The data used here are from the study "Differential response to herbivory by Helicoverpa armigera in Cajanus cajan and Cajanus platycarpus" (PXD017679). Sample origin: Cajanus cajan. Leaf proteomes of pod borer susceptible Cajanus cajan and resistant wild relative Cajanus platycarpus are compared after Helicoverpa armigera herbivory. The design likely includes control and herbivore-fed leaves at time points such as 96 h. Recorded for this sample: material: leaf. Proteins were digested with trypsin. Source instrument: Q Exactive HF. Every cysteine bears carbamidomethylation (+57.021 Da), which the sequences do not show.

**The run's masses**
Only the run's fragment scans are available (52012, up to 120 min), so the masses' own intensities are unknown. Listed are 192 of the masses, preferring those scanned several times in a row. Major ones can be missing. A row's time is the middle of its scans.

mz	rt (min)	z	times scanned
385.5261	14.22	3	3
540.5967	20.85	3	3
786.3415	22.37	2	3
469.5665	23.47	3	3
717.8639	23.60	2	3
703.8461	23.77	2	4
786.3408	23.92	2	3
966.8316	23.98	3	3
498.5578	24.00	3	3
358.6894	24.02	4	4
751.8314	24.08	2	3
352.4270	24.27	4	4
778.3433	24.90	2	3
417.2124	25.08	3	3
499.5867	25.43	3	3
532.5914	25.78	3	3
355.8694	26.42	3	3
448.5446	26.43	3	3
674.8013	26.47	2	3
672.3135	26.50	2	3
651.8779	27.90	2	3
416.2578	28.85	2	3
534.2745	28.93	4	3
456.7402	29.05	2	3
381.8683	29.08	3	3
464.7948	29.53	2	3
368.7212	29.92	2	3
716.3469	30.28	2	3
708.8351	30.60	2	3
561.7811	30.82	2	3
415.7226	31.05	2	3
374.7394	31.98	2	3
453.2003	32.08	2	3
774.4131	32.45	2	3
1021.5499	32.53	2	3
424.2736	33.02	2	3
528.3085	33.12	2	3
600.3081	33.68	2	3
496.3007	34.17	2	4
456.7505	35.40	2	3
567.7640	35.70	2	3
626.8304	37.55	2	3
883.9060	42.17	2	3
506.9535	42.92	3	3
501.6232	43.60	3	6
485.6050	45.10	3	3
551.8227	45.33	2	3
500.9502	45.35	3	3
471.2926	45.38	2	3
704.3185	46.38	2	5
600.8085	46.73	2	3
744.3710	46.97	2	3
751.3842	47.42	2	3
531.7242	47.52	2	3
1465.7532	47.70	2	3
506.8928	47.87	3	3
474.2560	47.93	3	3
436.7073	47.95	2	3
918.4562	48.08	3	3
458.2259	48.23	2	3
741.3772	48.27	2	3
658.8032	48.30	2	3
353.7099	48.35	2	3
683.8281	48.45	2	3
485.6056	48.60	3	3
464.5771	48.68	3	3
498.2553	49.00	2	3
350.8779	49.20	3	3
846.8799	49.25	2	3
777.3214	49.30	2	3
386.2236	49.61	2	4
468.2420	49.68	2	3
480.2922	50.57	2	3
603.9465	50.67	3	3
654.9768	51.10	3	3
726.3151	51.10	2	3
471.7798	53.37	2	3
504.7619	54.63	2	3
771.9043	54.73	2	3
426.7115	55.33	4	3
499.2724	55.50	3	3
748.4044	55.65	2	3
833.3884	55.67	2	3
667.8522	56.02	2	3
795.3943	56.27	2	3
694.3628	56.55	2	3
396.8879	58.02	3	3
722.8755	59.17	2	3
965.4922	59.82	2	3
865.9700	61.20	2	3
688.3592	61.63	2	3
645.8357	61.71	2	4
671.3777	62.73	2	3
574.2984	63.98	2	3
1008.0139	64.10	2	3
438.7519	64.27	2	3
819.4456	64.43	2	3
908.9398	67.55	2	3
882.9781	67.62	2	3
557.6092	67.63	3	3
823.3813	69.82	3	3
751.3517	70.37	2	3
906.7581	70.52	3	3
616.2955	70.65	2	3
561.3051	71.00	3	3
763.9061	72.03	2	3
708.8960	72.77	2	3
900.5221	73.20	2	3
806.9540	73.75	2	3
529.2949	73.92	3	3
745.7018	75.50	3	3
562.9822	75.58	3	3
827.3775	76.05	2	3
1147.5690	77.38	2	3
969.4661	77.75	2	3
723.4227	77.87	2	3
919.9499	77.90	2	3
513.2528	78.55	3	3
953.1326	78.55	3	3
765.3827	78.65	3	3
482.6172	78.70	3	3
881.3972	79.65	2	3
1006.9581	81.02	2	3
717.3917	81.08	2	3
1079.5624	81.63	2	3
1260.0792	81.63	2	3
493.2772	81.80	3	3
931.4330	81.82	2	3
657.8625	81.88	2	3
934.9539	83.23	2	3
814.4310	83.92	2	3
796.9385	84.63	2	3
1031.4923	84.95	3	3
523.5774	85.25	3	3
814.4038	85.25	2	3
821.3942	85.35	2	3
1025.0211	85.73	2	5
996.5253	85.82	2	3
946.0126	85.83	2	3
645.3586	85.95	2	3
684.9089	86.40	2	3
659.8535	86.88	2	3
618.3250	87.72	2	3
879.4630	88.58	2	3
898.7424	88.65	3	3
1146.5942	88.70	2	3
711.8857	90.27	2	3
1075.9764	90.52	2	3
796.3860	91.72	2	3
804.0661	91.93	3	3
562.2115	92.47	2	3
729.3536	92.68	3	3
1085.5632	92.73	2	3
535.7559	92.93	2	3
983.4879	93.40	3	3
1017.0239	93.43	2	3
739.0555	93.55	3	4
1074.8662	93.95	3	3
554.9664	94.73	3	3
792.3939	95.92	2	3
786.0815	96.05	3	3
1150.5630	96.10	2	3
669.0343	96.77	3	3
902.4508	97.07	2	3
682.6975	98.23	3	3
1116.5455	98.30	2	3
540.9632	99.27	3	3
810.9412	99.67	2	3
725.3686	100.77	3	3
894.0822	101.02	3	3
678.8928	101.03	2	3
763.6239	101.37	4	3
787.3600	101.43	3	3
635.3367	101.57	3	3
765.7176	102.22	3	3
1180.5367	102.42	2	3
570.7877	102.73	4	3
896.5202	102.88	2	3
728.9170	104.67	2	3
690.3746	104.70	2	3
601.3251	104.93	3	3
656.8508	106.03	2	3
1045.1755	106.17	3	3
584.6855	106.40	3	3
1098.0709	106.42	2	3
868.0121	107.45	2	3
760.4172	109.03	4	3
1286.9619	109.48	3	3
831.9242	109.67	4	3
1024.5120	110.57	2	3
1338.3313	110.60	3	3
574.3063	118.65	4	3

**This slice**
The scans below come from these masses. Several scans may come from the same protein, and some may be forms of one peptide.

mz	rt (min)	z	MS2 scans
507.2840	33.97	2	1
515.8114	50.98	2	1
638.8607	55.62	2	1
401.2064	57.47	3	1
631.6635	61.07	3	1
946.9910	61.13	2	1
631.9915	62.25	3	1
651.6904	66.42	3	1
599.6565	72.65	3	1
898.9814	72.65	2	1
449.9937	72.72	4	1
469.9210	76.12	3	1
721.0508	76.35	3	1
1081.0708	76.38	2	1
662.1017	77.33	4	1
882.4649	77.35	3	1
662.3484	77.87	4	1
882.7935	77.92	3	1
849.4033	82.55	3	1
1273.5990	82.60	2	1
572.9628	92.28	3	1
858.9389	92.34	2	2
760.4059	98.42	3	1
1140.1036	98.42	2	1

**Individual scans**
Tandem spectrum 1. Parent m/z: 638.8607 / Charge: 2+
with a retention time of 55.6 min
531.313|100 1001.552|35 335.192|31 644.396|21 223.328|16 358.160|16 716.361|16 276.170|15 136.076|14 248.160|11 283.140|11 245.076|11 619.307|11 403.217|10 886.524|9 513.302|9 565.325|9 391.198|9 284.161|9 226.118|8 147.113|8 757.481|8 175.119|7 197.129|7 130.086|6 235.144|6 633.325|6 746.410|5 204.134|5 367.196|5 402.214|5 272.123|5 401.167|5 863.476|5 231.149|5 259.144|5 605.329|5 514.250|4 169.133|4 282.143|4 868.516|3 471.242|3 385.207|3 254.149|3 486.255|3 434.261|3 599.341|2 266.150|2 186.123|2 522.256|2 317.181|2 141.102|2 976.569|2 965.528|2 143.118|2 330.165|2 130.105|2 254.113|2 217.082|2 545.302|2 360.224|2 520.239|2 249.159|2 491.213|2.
Plausible peptides: {"FKDEIIPVSTK": 0.99}
Ions assigned: 531.313 y5; 1001.552 y9; 335.192 y3; 644.396 y6; 358.160 internal-DEI; 276.170 b2; 248.160 y2; 245.076 internal-DE; 886.524 y8; 513.302 y5-18; 565.325 y10(2+); 391.198 b3; 284.161 internal-PVS; 147.113 y1; 757.481 y7; 197.129 internal-PV; 130.086 y1-17; 633.325 b5; 746.410 b6; 259.144 b2-17; 605.329 a5; 169.133 internal-PV-28; 868.516 y8-18; 471.242 internal-DEII; 385.207 internal-PVST; 486.255 internal-KDEI; 434.261 y4; 266.150 internal-PVS-18; 317.181 y3-18; 217.082 internal-DE-28; 520.239 b4

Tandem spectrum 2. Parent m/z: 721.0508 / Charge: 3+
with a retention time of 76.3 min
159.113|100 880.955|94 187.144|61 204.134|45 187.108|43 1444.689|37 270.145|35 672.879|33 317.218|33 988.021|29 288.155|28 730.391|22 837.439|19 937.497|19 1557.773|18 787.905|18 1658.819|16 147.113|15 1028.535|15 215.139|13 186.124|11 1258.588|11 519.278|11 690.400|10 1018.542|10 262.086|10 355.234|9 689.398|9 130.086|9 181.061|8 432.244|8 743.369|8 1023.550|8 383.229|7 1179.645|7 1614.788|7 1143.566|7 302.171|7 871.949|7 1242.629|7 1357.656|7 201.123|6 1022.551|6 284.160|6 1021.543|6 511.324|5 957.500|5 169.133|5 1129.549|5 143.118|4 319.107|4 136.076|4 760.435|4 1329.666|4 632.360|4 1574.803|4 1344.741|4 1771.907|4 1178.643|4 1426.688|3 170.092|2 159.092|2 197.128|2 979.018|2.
Plausible peptides: {"SVTISVDDGIRPSTTLSDLGK": 0.99}
Ions assigned: 159.113 y3(2+); 880.955 y17(2+); 187.144 internal-TI-28; 204.134 y2; 187.108 b2; 270.145 b3-18; 672.879 y13(2+); 317.218 y3; 988.021 y19(2+); 288.155 b3; 730.391 y14(2+); 837.439 y16(2+); 937.497 y18(2+); 1557.773 y15-17; 787.905 y15(2+); 147.113 y1; 215.139 internal-TI; 186.124 y2-18; 519.278 y5; 1018.542 y10; 130.086 y1-17; 432.244 y4; 383.229 b4-18; 302.171 internal-TIS; 871.949 y17-18(2+); 201.123 internal-VT; 284.160 internal-TIS-18; 632.360 y6; 1574.803 y15; 1344.741 y13; 197.128 internal-TI-18; 979.018 y19-18(2+)
Probable co-eluting peptide: NM[+15.9949]GVFNAPQGFLK/2 at m/z 719.86, with 262.086 b2; 319.107 b3; 689.398 y6; 760.435 y7; 1021.543 y9

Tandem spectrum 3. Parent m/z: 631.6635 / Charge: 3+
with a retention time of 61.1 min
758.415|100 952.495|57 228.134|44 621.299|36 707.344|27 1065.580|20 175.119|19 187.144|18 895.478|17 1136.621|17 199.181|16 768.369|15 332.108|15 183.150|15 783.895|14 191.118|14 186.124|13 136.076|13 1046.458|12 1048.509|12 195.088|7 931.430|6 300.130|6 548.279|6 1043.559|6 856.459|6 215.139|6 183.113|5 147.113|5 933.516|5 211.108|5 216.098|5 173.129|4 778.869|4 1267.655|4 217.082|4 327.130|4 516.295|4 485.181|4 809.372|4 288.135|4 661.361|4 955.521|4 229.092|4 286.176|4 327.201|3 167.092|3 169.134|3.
Plausible peptides: {"INVNGGAMAIGHPLGSTGAR": 0.99}
Ions assigned: 758.415 y8; 952.495 y10; 228.134 b2; 1065.580 y11; 175.119 y1; 895.478 y9; 1136.621 y12; 783.895 y17(2+); 195.088 internal-GH; 300.130 internal-NGGA; 548.279 y6; 211.108 b2-17; 1267.655 y13; 661.361 y7; 229.092 internal-NGG; 327.201 b3; 167.092 internal-GH-28

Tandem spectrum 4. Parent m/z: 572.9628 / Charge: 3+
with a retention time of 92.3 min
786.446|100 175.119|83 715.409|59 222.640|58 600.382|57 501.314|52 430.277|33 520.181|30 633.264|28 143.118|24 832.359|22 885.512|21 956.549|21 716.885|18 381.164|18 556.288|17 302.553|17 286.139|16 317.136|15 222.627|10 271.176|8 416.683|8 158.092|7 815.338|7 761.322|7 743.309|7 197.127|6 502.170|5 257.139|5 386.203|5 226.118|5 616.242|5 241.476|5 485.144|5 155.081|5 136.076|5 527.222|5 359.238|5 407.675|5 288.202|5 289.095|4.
Plausible peptides: {"QCSSGLQAVADVAAAIR": 0.99}
Ions assigned: 786.446 y8; 175.119 y1; 715.409 y7; 600.382 y6; 501.314 y5; 430.277 y4; 520.181 b5; 633.264 b6; 832.359 b8; 885.512 y9; 956.549 y10; 286.139 internal-VAD; 271.176 y2-17; 158.092 y1-17; 815.338 b8-17; 761.322 b7; 743.309 b7-18; 502.170 b5-18; 386.203 internal-SGLQ; 616.242 b6-17; 359.238 y3; 288.202 y2; 289.095 b2

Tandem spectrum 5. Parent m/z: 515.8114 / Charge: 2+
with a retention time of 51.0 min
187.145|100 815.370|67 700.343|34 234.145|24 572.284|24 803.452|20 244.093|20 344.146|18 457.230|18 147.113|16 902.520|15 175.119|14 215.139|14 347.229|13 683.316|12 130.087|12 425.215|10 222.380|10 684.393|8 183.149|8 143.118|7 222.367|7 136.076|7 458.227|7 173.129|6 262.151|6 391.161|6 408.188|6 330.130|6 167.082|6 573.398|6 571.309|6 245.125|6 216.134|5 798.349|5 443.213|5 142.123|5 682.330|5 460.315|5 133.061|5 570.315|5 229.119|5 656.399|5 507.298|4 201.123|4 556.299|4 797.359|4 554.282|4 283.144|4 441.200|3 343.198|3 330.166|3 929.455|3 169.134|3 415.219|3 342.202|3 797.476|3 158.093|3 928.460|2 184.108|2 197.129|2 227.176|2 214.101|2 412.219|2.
Plausible peptides: {"KVDDLLLSK": 0.99}
Ions assigned: 234.145 y2; 803.452 y7; 344.146 internal-DDL; 457.230 internal-DDLL; 147.113 y1; 902.520 y8; 347.229 y3; 130.087 y1-17; 684.393 b6; 458.227 b4; 330.130 internal-VDD; 573.398 y5; 571.309 b5; 216.134 y2-18; 443.213 internal-VDDL; 460.315 y4; 656.399 a6; 507.298 precursor-17(2+); 554.282 b5-17; 441.200 b4-17; 343.198 b3; 342.202 internal-DLL; 797.476 b7
Probable co-eluting peptide: TLDQFYSR/2 at m/z 515.25, with 175.119 y1; 215.139 b2; 262.151 y2; 330.166 b3; 425.215 y3; 572.284 y4; 700.343 y5; 815.370 y6

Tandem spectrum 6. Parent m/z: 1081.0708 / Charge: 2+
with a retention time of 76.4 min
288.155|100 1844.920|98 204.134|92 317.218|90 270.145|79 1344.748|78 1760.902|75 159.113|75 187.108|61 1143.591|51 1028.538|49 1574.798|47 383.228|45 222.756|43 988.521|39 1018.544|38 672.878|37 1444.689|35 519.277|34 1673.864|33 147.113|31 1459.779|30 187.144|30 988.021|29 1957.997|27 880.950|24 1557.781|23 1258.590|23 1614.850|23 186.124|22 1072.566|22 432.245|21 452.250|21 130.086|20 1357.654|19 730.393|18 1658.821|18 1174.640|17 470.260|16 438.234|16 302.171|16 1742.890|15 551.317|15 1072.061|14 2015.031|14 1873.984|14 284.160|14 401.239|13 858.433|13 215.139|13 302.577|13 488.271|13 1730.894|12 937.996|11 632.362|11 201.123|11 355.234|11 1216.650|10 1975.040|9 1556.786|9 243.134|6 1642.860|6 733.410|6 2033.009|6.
Same neutral mass as scan 2, in a different charge state and at about the same time. Shared peaks include scan 2's y6, y10, y13, y13(2+), y14(2+), y15, y17(2+) and y19(2+).
Plausible peptides: {"SVTISVDDGIRPSTTLSDLGK": 0.99}
Ions assigned: 288.155 b3; 1844.920 b18; 204.134 y2; 317.218 y3; 270.145 b3-18; 1344.748 y13; 1760.902 y17; 159.113 a2; 187.108 b2; 1143.591 b11; 1574.798 y15; 383.228 b4-18; 988.521 y19(2+) 13C; 1018.544 y10; 672.878 y13(2+); 519.277 y5; 1673.864 y16; 147.113 y1; 1459.779 y14; 187.144 internal-TI-28; 988.021 y19(2+); 1957.997 b19; 880.950 y17(2+); 1557.781 y15-17; 186.124 y2-18; 1072.566 precursor-17(2+); 432.245 y4; 130.086 y1-17; 730.393 y14(2+); 1174.640 y11; 470.260 b5-18; 302.171 internal-TIS; 1742.890 y17-18; 1072.061 precursor-18(2+); 2015.031 b20; 1873.984 y18; 284.160 internal-TIS-18; 401.239 b4; 215.139 internal-TI; 488.271 b5; 632.362 y6; 201.123 internal-VT; 1975.040 y19; 1556.786 y15-18; 1642.860 b16; 733.410 y7

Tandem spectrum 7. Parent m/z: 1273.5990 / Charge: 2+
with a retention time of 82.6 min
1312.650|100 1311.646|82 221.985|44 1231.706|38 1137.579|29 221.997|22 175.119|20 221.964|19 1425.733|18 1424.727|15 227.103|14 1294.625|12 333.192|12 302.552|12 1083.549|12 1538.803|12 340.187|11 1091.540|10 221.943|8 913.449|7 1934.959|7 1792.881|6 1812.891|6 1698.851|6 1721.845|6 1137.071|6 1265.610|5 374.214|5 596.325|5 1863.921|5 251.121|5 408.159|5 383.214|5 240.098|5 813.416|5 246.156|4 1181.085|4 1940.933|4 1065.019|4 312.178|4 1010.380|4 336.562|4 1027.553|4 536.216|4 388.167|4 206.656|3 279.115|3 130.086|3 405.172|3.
Plausible peptides: {"MFEQAQNCLLPMGITSENVAHR": 0.99}
Ions assigned: 1312.650 y12 13C; 1311.646 y12; 175.119 y1; 1425.733 y13 13C; 1424.727 y13; 1294.625 y12-17; 1083.549 y10; 913.449 y8; 596.325 y5; 251.121 a2; 408.159 b3; 383.214 y3; 312.178 y2; 536.216 b4; 388.167 internal-NCL; 279.115 b2

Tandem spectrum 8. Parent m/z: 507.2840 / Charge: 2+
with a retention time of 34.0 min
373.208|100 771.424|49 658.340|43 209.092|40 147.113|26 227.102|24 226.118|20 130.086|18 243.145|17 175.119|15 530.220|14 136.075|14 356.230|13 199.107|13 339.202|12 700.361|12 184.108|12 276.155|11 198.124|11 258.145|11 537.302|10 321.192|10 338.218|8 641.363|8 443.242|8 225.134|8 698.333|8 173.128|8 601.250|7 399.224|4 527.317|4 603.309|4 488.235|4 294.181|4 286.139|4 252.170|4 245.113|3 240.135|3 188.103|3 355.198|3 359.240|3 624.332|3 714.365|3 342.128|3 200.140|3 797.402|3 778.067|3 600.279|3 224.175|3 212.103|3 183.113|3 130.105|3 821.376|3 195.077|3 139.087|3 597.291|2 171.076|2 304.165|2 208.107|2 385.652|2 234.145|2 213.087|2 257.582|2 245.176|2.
Plausible peptides: {"NKLGLDPEK": 0.99}
Ions assigned: 373.208 y3; 771.424 y7; 658.340 y6; 209.092 internal-PE-18; 147.113 y1; 227.102 internal-PE; 226.118 b2-17; 130.086 y1-17; 243.145 b2; 356.230 b3; 199.107 internal-PE-28; 339.202 b3-17; 276.155 y2; 198.124 b4-18(2+); 258.145 y2-18; 338.218 b3-18; 641.363 b6; 225.134 b2-18; 399.224 internal-LGLD; 488.235 y4; 286.139 internal-GLD; 355.198 y3-18; 624.332 b6-17; 342.128 internal-DPE; 213.087 internal-DP

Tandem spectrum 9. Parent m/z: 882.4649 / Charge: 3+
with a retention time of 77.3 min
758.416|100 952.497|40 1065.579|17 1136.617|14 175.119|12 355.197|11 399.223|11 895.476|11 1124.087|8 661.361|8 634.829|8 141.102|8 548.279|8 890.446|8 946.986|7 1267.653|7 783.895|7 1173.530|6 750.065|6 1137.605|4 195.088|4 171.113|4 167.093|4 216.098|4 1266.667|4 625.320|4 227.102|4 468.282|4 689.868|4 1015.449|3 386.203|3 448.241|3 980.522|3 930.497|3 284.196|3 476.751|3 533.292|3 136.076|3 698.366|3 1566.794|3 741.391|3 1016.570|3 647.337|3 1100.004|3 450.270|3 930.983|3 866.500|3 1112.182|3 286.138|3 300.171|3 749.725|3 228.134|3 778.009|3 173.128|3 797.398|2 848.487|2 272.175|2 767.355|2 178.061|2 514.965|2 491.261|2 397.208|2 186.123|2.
Relative to scan 3, this peptide measures about 752.40 Da heavier. Shared peaks include that scan's y7, y8, y9, y10, y11, y12, y13 and y17(2+).
Plausible peptides: {"LGLDPEKINVNGGAMAIGHPLGSTGAR": 0.99}
Ions assigned: 758.416 y8; 952.497 y10; 1065.579 y11; 1136.617 y12; 175.119 y1; 355.197 internal-PEK; 399.223 b4; 895.476 y9; 1124.087 y23(2+); 661.361 y7; 548.279 y6; 890.446 y19(2+); 946.986 y20(2+); 1267.653 y13; 783.895 y17(2+); 195.088 internal-GH; 171.113 b2; 167.093 internal-GH-28; 1266.667 y26(2+); 625.320 b6; 227.102 internal-PE; 468.282 internal-PEKI; 689.868 b14(2+); 448.241 y9(2+); 284.196 b3; 476.751 y10(2+); 533.292 y11(2+); 698.366 y15(2+); 1566.794 y17; 741.391 y8-17; 866.500 b8; 286.138 internal-GLD; 228.134 internal-IN; 848.487 b8-18; 491.261 y5

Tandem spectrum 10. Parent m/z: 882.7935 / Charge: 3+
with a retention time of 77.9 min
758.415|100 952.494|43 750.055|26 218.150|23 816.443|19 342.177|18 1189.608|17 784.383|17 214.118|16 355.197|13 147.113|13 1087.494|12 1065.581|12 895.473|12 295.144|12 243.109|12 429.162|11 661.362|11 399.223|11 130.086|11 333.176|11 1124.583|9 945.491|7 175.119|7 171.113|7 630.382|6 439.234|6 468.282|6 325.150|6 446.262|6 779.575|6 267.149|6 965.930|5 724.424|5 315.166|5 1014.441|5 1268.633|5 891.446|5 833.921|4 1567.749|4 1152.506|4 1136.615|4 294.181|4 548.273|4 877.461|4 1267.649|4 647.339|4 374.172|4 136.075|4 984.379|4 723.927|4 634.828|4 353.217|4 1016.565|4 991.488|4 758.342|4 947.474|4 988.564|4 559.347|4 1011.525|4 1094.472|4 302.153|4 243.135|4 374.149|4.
Relative to scan 9, this peptide measures about 0.99 Da heavier. The peaks in common include scan 9's y6, y7, y8, y9, y10, y11, y12 and y13. Moved by the same mass, divided by the ion's charge: scan 9's y17 to 1567.749, y17(2+) to 784.383, y20(2+) to 947.474, y23(2+) to 1124.583.
Plausible peptides: {"LGLDPEKINVN[+0.9840]GGAMAIGHPLGSTGAR": 0.80}
Ions assigned: 758.415 y8; 952.494 y10; 784.383 y17(2+); 214.118 internal-NV; 355.197 internal-PEK; 1065.581 y11; 895.473 y9; 661.362 y7; 399.223 b4; 1124.583 y23(2+); 175.119 y1; 171.113 b2; 439.234 y9-18(2+); 468.282 internal-PEKI; 833.921 y18(2+); 1567.749 y17; 1136.615 y12; 548.273 y6; 877.461 y9-18; 1267.649 y13; 947.474 y20(2+); 1011.525 y21(2+)

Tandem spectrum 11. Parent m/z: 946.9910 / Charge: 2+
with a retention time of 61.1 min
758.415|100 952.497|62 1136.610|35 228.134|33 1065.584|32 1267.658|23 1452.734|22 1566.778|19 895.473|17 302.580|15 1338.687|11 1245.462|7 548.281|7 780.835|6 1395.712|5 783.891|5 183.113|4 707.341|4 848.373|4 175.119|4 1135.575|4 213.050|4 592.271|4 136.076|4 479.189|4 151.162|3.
The same neutral mass as scan 3, in a different charge state and at about the same time. Shared peaks include scan 3's y6, y8, y9, y10, y11, y12, y13 and y17(2+).
Plausible peptides: {"INVNGGAMAIGHPLGSTGAR": 0.99}
Ions assigned: 758.415 y8; 952.497 y10; 1136.610 y12; 228.134 b2; 1065.584 y11; 1267.658 y13; 1452.734 y16; 1566.778 y17; 895.473 y9; 1338.687 y14; 548.281 y6; 1395.712 y15; 783.891 y17(2+); 175.119 y1; 1135.575 b12

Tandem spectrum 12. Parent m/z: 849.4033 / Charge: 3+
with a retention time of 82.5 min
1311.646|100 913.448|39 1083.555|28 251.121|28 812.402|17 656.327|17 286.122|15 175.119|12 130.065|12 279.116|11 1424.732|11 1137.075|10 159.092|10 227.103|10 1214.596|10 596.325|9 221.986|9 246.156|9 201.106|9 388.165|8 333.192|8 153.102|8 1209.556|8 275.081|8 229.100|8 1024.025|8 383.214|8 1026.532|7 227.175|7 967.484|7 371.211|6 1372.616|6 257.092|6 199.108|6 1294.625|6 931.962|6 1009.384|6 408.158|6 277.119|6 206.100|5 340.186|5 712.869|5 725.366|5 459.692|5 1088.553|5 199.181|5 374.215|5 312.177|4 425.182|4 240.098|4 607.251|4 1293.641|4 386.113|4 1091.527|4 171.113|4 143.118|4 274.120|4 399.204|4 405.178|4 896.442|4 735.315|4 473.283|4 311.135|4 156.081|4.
Same neutral mass as scan 7, in a different charge state and at about the same time. Shared peaks include that scan's y1, y2, y3, y5, y8, y10, y12 and y13.
Plausible peptides: {"MFEQAQNCLLPMGITSENVAHR": 0.99}
Ions assigned: 1311.646 y12; 913.448 y8; 1083.555 y10; 251.121 a2; 812.402 y7; 656.327 y12(2+); 286.122 internal-PMG; 175.119 y1; 279.116 b2; 1424.732 y13; 1214.596 y11; 596.325 y5; 201.106 internal-PM-28; 388.165 internal-NCL; 275.081 internal-NC; 229.100 internal-PM; 383.214 y3; 1026.532 y9; 227.175 internal-LL; 1294.625 y12-17; 1009.384 b8; 408.158 b3; 277.119 internal-FE; 712.869 y13(2+); 725.366 y6; 199.181 internal-LL-28; 312.177 y2; 607.251 b5; 1293.641 y12-18; 171.113 internal-GI; 143.118 internal-GI-28; 274.120 internal-CL; 399.204 internal-LPMG; 405.178 internal-FEQ; 735.315 b6

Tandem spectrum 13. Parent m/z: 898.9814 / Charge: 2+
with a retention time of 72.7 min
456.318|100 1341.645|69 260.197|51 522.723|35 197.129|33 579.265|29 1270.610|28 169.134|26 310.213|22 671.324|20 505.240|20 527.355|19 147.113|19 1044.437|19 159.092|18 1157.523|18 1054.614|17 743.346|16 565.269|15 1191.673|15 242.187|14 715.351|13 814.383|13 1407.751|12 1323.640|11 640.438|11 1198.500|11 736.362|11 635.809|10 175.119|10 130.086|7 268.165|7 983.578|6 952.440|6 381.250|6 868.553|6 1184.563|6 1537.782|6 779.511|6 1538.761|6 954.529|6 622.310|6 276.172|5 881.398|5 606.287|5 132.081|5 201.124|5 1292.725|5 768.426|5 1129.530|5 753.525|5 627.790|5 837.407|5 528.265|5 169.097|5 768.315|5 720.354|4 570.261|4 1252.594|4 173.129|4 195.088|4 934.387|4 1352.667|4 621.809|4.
Plausible peptides: {"GGFKDTHADDLLAPVLK": 0.99}
Ions assigned: 456.318 y4; 1341.645 b13; 260.197 y2; 522.723 b10(2+); 197.129 internal-PV; 579.265 b11(2+); 1270.610 b12; 169.134 internal-PV-28; 310.213 internal-PVL; 671.324 b13(2+); 505.240 b5; 527.355 y5; 147.113 y1; 1044.437 b10; 1157.523 b11; 1054.614 y10; 743.346 b7; 1191.673 y11; 242.187 y2-18; 715.351 a7; 814.383 b8; 1407.751 y13; 1323.640 b13-18; 640.438 y6; 635.809 b12(2+); 130.086 y1-17; 268.165 internal-APV; 983.578 y9; 381.250 internal-LAPV; 868.553 y8; 276.172 internal-FK; 606.287 b6; 1292.725 y12; 768.426 y14(2+); 1129.530 a11; 753.525 y7; 169.097 internal-AP; 570.261 b11-18(2+); 1252.594 b12-18

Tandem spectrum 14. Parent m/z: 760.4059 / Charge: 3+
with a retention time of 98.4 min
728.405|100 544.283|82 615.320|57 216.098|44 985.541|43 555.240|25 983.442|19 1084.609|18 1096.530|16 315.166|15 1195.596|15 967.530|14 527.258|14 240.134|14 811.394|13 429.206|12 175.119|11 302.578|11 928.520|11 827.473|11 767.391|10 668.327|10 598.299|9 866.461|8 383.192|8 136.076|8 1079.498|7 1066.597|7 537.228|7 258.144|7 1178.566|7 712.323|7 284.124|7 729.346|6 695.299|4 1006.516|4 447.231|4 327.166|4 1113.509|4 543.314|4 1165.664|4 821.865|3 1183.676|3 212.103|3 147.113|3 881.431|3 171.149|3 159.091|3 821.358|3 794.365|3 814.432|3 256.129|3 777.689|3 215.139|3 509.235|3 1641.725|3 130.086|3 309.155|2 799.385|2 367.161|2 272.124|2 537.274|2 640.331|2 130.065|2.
Plausible peptides: {"TNVNPGEVGDIVVGTVLAPGSQR": 0.99}
Ions assigned: 728.405 y7; 544.283 y5; 615.320 y6; 216.098 b2; 985.541 y10; 555.240 internal-PGEVGD; 983.442 b10; 1084.609 y11; 1096.530 b11; 315.166 b3; 1195.596 b12; 967.530 y10-18; 527.258 y5-17; 240.134 internal-VGT-18; 811.394 b8; 429.206 b4; 175.119 y1; 928.520 y9; 827.473 y8; 598.299 y6-17; 383.192 internal-PGEV; 1079.498 b11-17; 1066.597 y11-18; 258.144 internal-VGT; 1178.566 b12-17; 712.323 b7; 284.124 internal-PGE; 695.299 b7-17; 447.231 y4; 1165.664 y12-18; 1183.676 y12; 212.103 internal-NP; 794.365 b8-17; 509.235 b5-17; 272.124 internal-VGD

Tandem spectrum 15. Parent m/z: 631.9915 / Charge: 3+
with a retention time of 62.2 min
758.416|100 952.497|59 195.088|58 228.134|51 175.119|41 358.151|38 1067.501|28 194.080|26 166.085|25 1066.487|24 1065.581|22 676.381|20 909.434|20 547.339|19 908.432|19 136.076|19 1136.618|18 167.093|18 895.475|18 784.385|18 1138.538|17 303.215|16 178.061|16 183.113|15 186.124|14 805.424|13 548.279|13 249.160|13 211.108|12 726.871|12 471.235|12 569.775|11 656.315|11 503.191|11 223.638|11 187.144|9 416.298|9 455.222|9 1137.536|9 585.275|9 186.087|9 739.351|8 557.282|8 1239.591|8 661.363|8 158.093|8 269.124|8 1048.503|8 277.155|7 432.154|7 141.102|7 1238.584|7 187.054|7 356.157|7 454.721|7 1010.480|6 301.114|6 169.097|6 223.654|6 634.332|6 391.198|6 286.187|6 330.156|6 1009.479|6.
Against scan 3, this peptide measures about 0.98 Da heavier. Shared peaks include scan 3's y1, y6, y7, y8, y9, y10, y11 and y12. Moved by the same mass, divided by the ion's charge: scan 3's y17(2+) to 784.385.
Plausible peptides: {"INVN[+0.9840]GGAMAIGHPLGSTGAR": 0.90}
Ions assigned: 758.416 y8; 952.497 y10; 228.134 b2; 175.119 y1; 1065.581 y11; 1136.618 y12; 895.475 y9; 784.385 y17(2+); 548.279 y6; 211.108 b2-17; 726.871 y16(2+); 186.087 internal-GGA; 661.363 y7; 158.093 y1-17; 301.114 internal-N[+0.9840]GGA; 634.332 y13(2+)

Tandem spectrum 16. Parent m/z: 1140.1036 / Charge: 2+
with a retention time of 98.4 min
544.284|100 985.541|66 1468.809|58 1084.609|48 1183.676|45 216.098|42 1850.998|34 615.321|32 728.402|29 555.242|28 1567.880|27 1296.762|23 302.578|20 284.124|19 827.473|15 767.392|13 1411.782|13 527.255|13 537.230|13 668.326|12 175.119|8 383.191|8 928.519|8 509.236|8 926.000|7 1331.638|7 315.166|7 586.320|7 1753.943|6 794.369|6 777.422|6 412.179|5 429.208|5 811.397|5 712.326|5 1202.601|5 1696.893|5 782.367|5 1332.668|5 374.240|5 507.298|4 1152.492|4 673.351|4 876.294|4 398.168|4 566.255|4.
Same neutral mass as scan 14, at another charge and at about the same time. Shared peaks include scan 14's y5, y6, y7, y8, y9, y10, y11 and y12.
Plausible peptides: {"TNVNPGEVGDIVVGTVLAPGSQR": 0.99}
Ions assigned: 544.284 y5; 985.541 y10; 1468.809 y15; 1084.609 y11; 1183.676 y12; 216.098 b2; 1850.998 y19; 615.321 y6; 728.402 y7; 555.242 internal-PGEVGD; 1567.880 y16; 1296.762 y13; 284.124 internal-PGE; 827.473 y8; 1411.782 y14; 527.255 y5-17; 175.119 y1; 383.191 internal-PGEV; 928.519 y9; 509.236 b5-17; 926.000 y19(2+); 315.166 b3; 1753.943 y18; 794.369 b8-17; 412.179 b4-17; 429.208 b4; 811.397 b8; 712.326 b7; 398.168 internal-NPGE; 566.255 b6-17
Probable co-eluting peptide: LTYTLDEIEGPFEVSPDGAVK/2 at m/z 1140.57, with 374.240 y4; 586.320 y6; 673.351 y7; 1202.601 y12; 1331.638 y13

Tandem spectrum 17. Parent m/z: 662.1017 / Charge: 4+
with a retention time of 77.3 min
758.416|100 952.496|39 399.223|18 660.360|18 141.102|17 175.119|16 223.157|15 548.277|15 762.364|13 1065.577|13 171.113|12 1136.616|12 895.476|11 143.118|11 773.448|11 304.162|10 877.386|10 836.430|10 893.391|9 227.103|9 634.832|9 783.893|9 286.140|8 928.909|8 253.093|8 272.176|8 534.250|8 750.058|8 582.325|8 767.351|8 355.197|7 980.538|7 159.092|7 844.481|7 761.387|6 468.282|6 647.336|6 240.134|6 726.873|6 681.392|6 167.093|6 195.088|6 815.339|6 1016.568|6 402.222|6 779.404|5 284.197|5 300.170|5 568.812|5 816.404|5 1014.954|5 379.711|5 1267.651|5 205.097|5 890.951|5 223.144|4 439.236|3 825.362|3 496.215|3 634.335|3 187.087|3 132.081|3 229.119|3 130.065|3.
The same neutral mass as scan 9, at another charge and at about the same time. The peaks in common include scan 9's y6, y8, y9, y10, y11, y12, y13 and y17(2+).
Plausible peptides: {"LGLDPEKINVNGGAMAIGHPLGSTGAR": 0.99}
Ions assigned: 758.416 y8; 952.496 y10; 399.223 b4; 175.119 y1; 548.277 y6; 1065.577 y11; 171.113 b2; 1136.616 y12; 895.476 y9; 143.118 a2; 227.103 internal-PE; 783.893 y17(2+); 286.140 internal-GLD; 582.325 internal-PEKIN; 355.197 internal-PEK; 980.538 b9; 468.282 internal-PEKI; 726.873 y16(2+); 681.392 internal-PEKINV; 167.093 internal-GH-28; 195.088 internal-GH; 284.197 b3; 568.812 y12(2+); 379.711 y8(2+); 1267.651 y13; 439.236 y9-18(2+); 634.335 y13(2+); 229.119 internal-LD
Probable co-eluting peptide: RIWFGIATAHDFESHDDITEER/4 at m/z 662.07, with 304.162 y2; 534.250 y4; 647.336 y5; 660.360 b5; 762.364 y6; 773.448 b6; 844.481 b7; 877.386 y7; 1016.568 b9

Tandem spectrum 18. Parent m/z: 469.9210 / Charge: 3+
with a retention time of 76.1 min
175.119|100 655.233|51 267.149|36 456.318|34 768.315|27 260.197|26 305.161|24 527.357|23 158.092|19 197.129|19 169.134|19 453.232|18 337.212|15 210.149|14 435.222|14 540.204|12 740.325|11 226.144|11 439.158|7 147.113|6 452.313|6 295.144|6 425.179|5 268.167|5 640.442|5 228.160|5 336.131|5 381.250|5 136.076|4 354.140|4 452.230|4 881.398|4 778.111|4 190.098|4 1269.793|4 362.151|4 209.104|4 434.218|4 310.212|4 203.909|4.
Relative to scan 13, this peptide measures about 389.21 Da lighter. The peaks in common include that scan's y1, y2, y4, y5 and y6. Moved by the same mass: scan 13's b7 to 354.140 (b3 here), b8 to 425.179 (b4 here), b10 to 655.233 (b6 here), b11 to 768.315 (b7 here), b12 to 881.398 (b8 here).
Plausible peptides: {"DTHADDLLAPVLK": 0.99}
Ions assigned: 655.233 b6; 456.318 y4; 768.315 b7; 260.197 y2; 527.357 y5; 540.204 b5; 740.325 a7; 439.158 internal-HADD; 147.113 y1; 425.179 b4; 268.167 internal-APV; 640.442 y6; 336.131 b3-18; 381.250 internal-LAPV; 354.140 b3; 881.398 b8; 310.212 internal-PVL

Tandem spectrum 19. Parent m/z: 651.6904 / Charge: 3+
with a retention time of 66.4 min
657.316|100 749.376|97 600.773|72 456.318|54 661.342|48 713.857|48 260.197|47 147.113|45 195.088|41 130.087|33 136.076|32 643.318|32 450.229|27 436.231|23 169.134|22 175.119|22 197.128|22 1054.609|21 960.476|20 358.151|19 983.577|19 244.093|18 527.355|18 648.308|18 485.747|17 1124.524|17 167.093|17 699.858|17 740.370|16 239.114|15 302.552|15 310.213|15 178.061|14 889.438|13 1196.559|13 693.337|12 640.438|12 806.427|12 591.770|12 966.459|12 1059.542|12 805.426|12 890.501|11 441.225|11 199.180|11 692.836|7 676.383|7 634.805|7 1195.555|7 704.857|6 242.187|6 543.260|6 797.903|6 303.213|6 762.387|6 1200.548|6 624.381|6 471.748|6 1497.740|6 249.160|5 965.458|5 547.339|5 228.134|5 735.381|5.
Compared with scan 13, this peptide measures about 156.10 Da heavier. Recurring here: scan 13's y1, y2, y4, y5, y6, y9 and y10. Shifted by that mass, divided by the ion's charge: that scan's b5 to 661.342 (b6 here), b6 to 762.387 (b7 here), b10 to 1200.548 (b11 here), b10(2+) to 600.773 (b11(2+) here), b11(2+) to 657.316 (b12(2+) here).
Plausible peptides: {"RGGFKDTHADDLLAPVLK": 0.99}
Ions assigned: 657.316 b12(2+); 749.376 b14(2+); 600.773 b11(2+); 456.318 y4; 661.342 b6; 713.857 b13(2+); 260.197 y2; 147.113 y1; 130.087 y1-17; 450.229 b8(2+); 169.134 internal-PV-28; 197.128 internal-PV; 1054.609 y10; 983.577 y9; 527.355 y5; 648.308 b12-18(2+); 485.747 b9(2+); 740.370 b14-18(2+); 239.114 internal-TH; 310.213 internal-PVL; 640.438 y6; 591.770 b11-18(2+); 441.225 b8-18(2+); 704.857 b13-18(2+); 242.187 y2-18; 543.260 b10(2+); 797.903 b15(2+); 762.387 b7; 1200.548 b11; 1497.740 b14
Probable co-eluting peptide: GHYLNATAGTCEEMIKR/3 at m/z 650.98, with 175.119 y1; 195.088 b2; 303.213 y2; 358.151 b3; 547.339 y4; 676.383 y5; 805.426 y6; 965.458 y7

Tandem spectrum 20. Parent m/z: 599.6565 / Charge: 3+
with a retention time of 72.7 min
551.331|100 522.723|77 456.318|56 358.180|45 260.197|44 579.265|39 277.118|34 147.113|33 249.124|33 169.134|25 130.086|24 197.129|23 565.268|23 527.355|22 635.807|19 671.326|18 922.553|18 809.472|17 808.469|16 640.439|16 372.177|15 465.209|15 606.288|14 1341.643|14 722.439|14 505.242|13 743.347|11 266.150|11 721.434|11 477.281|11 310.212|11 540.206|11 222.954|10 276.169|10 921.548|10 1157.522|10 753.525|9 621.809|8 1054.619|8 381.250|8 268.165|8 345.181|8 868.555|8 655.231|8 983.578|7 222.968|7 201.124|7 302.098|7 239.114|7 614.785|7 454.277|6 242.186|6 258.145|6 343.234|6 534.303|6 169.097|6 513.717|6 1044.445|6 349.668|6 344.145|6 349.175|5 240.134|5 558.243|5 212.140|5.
The same neutral mass as scan 13, at another charge and at about the same time. Recurring here: that scan's y2, y4, y5, y6, y7, y8, y9 and y10.
Plausible peptides: {"GGFKDTHADDLLAPVLK": 0.99}
Ions assigned: 522.723 b10(2+); 456.318 y4; 260.197 y2; 579.265 b11(2+); 147.113 y1; 169.134 internal-PV-28; 130.086 y1-17; 197.129 internal-PV; 527.355 y5; 635.807 b12(2+); 671.326 b13(2+); 640.439 y6; 372.177 b7(2+); 465.209 b9(2+); 606.288 b6; 1341.643 b13; 505.242 b5; 743.347 b7; 310.212 internal-PVL; 276.169 internal-FK; 1157.522 b11; 753.525 y7; 1054.619 y10; 381.250 internal-LAPV; 268.165 internal-APV; 868.555 y8; 983.578 y9; 302.098 internal-ADD; 239.114 internal-TH; 242.186 y2-18; 169.097 internal-AP; 513.717 b10-18(2+); 1044.445 b10; 344.145 internal-DDL

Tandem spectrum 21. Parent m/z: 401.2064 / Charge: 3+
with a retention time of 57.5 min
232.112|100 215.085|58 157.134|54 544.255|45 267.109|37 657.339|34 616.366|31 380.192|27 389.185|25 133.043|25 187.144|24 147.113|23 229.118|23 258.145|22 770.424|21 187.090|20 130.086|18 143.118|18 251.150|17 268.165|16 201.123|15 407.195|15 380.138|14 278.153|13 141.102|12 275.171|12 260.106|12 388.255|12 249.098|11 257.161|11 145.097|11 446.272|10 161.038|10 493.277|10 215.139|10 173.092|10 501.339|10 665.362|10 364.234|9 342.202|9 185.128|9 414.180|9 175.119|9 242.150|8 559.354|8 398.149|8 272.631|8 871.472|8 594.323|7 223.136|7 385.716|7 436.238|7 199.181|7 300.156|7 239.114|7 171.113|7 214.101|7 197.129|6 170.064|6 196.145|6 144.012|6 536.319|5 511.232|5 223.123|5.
Plausible peptides: {"CVATLLHEMK": 0.99}
Ions assigned: 232.112 a2; 544.255 y4; 657.339 y5; 380.192 internal-LHE; 389.185 y3-18; 133.043 a1; 147.113 y1; 770.424 y6; 130.086 y1-17; 407.195 y3; 380.138 internal-HEM-18; 278.153 y2; 260.106 b2; 493.277 internal-LLHE; 364.234 internal-LLH; 414.180 b4-18; 398.149 internal-HEM; 272.631 y4(2+); 871.472 y7; 385.716 y6(2+); 436.238 y7(2+); 511.232 internal-LHEM

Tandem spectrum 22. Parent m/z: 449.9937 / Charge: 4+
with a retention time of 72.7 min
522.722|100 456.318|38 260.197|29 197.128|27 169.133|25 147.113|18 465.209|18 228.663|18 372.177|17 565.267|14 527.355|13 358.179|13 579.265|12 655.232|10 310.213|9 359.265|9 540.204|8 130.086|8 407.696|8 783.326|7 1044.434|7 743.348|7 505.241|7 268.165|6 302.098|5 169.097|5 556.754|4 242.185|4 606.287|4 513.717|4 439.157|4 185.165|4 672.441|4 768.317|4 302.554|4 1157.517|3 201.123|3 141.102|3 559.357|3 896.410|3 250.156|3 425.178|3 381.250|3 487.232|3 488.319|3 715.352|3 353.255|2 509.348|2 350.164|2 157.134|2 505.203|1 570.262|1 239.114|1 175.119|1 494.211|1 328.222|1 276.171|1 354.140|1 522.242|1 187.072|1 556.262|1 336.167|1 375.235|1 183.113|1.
The same neutral mass as scan 20, at another charge and at about the same time. Shared peaks include scan 20's b10, b10(2+), b11, b11(2+), y1, y2, y4 and y5.
Plausible peptides: {"GGFKDTHADDLLAPVLK": 0.99}
Ions assigned: 522.722 b10(2+); 456.318 y4; 260.197 y2; 197.128 internal-PV; 169.133 internal-PV-28; 147.113 y1; 465.209 b9(2+); 228.663 y4(2+); 372.177 b7(2+); 527.355 y5; 579.265 b11(2+); 310.213 internal-PVL; 359.265 y3; 130.086 y1-17; 407.696 b8(2+); 1044.434 b10; 743.348 b7; 505.241 b5; 268.165 internal-APV; 302.098 internal-ADD; 169.097 internal-AP; 242.185 y2-18; 606.287 b6; 513.717 b10-18(2+); 439.157 internal-HADD; 1157.517 b11; 141.102 internal-AP-28; 425.178 internal-DTHA; 381.250 internal-LAPV; 487.232 b5-18; 715.352 a7; 570.262 b11-18(2+); 239.114 internal-TH; 276.171 internal-FK; 354.140 internal-DTH; 187.072 internal-AD

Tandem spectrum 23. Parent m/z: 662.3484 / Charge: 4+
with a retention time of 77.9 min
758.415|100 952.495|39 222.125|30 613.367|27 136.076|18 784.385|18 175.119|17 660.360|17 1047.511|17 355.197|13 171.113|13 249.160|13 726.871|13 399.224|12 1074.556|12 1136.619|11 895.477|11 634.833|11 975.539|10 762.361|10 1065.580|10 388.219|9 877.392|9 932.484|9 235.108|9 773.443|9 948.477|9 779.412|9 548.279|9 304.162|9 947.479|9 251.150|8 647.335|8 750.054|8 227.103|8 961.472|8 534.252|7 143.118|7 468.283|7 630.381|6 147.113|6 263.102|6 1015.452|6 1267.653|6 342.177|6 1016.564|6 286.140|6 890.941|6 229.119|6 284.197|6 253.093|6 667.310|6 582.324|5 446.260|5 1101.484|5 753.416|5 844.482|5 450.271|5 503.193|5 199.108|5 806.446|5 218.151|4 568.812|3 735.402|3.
Relative to scan 17, the neutral mass is about 0.99 Da heavier. Recurring here: scan 17's y8, y9, y10, y11, y12, y12(2+), y13 and y16(2+). Shifted by that mass, divided by the ion's charge: scan 17's y17(2+) to 784.385.
Plausible peptides: {"LGLDPEKINVN[+0.9840]GGAMAIGHPLGSTGAR": 0.98}
Ions assigned: 758.415 y8; 952.495 y10; 784.385 y17(2+); 175.119 y1; 355.197 internal-PEK; 171.113 b2; 726.871 y16(2+); 399.224 b4; 1136.619 y12; 895.477 y9; 1065.580 y11; 548.279 y6; 947.479 y20(2+); 750.054 y23(3+); 227.103 internal-PE; 143.118 a2; 468.283 internal-PEKI; 1267.653 y13; 286.140 internal-GLD; 890.941 y19(2+); 229.119 internal-LD; 284.197 b3; 582.324 internal-PEKIN; 753.416 b7; 199.108 internal-PE-28; 568.812 y12(2+); 735.402 b7-18

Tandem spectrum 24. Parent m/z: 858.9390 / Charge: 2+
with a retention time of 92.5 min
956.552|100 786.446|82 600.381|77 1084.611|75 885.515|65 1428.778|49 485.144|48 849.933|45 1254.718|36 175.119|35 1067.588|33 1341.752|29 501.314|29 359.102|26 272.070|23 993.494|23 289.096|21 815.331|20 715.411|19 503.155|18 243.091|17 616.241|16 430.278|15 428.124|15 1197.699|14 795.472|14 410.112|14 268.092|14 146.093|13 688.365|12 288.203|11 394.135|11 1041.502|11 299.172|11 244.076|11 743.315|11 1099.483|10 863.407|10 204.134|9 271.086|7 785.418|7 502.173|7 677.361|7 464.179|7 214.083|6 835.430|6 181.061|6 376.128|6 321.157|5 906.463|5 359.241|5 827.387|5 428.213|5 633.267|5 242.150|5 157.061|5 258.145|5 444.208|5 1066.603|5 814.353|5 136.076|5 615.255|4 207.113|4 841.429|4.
Same neutral mass as scan 4, in a different charge state and at about the same time. Shared peaks include scan 4's y3, y4, y5, y6, y7, y8, y9 and y10.
Plausible peptides: {"QCSSGLQAVADVAAAIR": 0.99}
Ions assigned: 956.552 y10; 786.446 y8; 600.381 y6; 1084.611 y11; 885.515 y9; 1428.778 y15; 849.933 precursor-18(2+); 1254.718 y13; 175.119 y1; 1067.588 y11-17; 1341.752 y14; 501.314 y5; 359.102 b3-17; 272.070 b2-17; 289.096 b2; 815.331 b8-17; 715.411 y7; 503.155 b5-17; 616.241 b6-17; 430.278 y4; 1197.699 y12; 288.203 y2; 299.172 internal-GLQ; 743.315 b7-18; 1099.483 b11-18; 271.086 b2-18; 502.173 b5-18; 376.128 b3; 359.241 y3; 633.267 b6; 242.150 internal-LQ; 258.145 internal-SGL; 1066.603 y11-18; 814.353 b8-18; 615.255 b6-18

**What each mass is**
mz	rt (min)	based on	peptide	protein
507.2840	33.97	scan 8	NKLGLDPEK	acetyl-CoA C-acyltransferase (A0A151S7N8)
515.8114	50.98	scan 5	KVDDLLLSK	acetyl-CoA C-acyltransferase (A0A151S7N8)
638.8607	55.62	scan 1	FKDEIIPVSTK	acetyl-CoA C-acyltransferase (A0A151S7N8)
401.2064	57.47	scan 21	CVATLLHEMK	acetyl-CoA C-acyltransferase (A0A151S7N8)
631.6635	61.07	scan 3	INVNGGAMAIGHPLGSTGAR	acetyl-CoA C-acyltransferase (A0A151S7N8)
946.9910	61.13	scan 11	INVNGGAMAIGHPLGSTGAR	acetyl-CoA C-acyltransferase (A0A151S7N8)
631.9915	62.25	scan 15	INVN[+0.9840]GGAMAIGHPLGSTGAR	acetyl-CoA C-acyltransferase (A0A151S7N8)
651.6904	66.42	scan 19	RGGFKDTHADDLLAPVLK	acetyl-CoA C-acyltransferase (A0A151S7N8)
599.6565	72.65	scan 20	GGFKDTHADDLLAPVLK	acetyl-CoA C-acyltransferase (A0A151S7N8)
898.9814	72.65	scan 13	GGFKDTHADDLLAPVLK	acetyl-CoA C-acyltransferase (A0A151S7N8)
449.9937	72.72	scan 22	GGFKDTHADDLLAPVLK	acetyl-CoA C-acyltransferase (A0A151S7N8)
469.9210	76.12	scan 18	DTHADDLLAPVLK	acetyl-CoA C-acyltransferase (A0A151S7N8)
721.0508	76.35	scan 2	SVTISVDDGIRPSTTLSDLGK	acetyl-CoA C-acyltransferase (A0A151S7N8)
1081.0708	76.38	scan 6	SVTISVDDGIRPSTTLSDLGK	acetyl-CoA C-acyltransferase (A0A151S7N8)
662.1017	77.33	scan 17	LGLDPEKINVNGGAMAIGHPLGSTGAR	acetyl-CoA C-acyltransferase (A0A151S7N8)
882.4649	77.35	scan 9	LGLDPEKINVNGGAMAIGHPLGSTGAR	acetyl-CoA C-acyltransferase (A0A151S7N8)
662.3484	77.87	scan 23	LGLDPEKINVN[+0.9840]GGAMAIGHPLGSTGAR	acetyl-CoA C-acyltransferase (A0A151S7N8)
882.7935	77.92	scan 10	LGLDPEKINVN[+0.9840]GGAMAIGHPLGSTGAR (uncertain)	acetyl-CoA C-acyltransferase (A0A151S7N8), if the peptide is right
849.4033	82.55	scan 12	MFEQAQNCLLPMGITSENVAHR	acetyl-CoA C-acyltransferase (A0A151S7N8)
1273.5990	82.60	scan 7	MFEQAQNCLLPMGITSENVAHR	acetyl-CoA C-acyltransferase (A0A151S7N8)
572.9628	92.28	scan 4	QCSSGLQAVADVAAAIR	acetyl-CoA C-acyltransferase (A0A151S7N8)
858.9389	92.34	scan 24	QCSSGLQAVADVAAAIR	acetyl-CoA C-acyltransferase (A0A151S7N8)
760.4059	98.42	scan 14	TNVNPGEVGDIVVGTVLAPGSQR	acetyl-CoA C-acyltransferase (A0A151S7N8)
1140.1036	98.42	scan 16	TNVNPGEVGDIVVGTVLAPGSQR	acetyl-CoA C-acyltransferase (A0A151S7N8)

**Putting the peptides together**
- Scans 1, 2, 3, 4, 5, 6, 7, 8, 9, 11, 12, 13, 14, 15, 16, 17, 18, 19, 20, 21, 22, 23 and 24: 13 peptides of acetyl-CoA C-acyltransferase (KK1_027377, A0A151S7N8). These scans cover residues 64-81, 87-109, 134-150, 182-203, 231-241, 252-272, 370-408 and 447-455 of its 458 residues. Scan 10 may belong here too.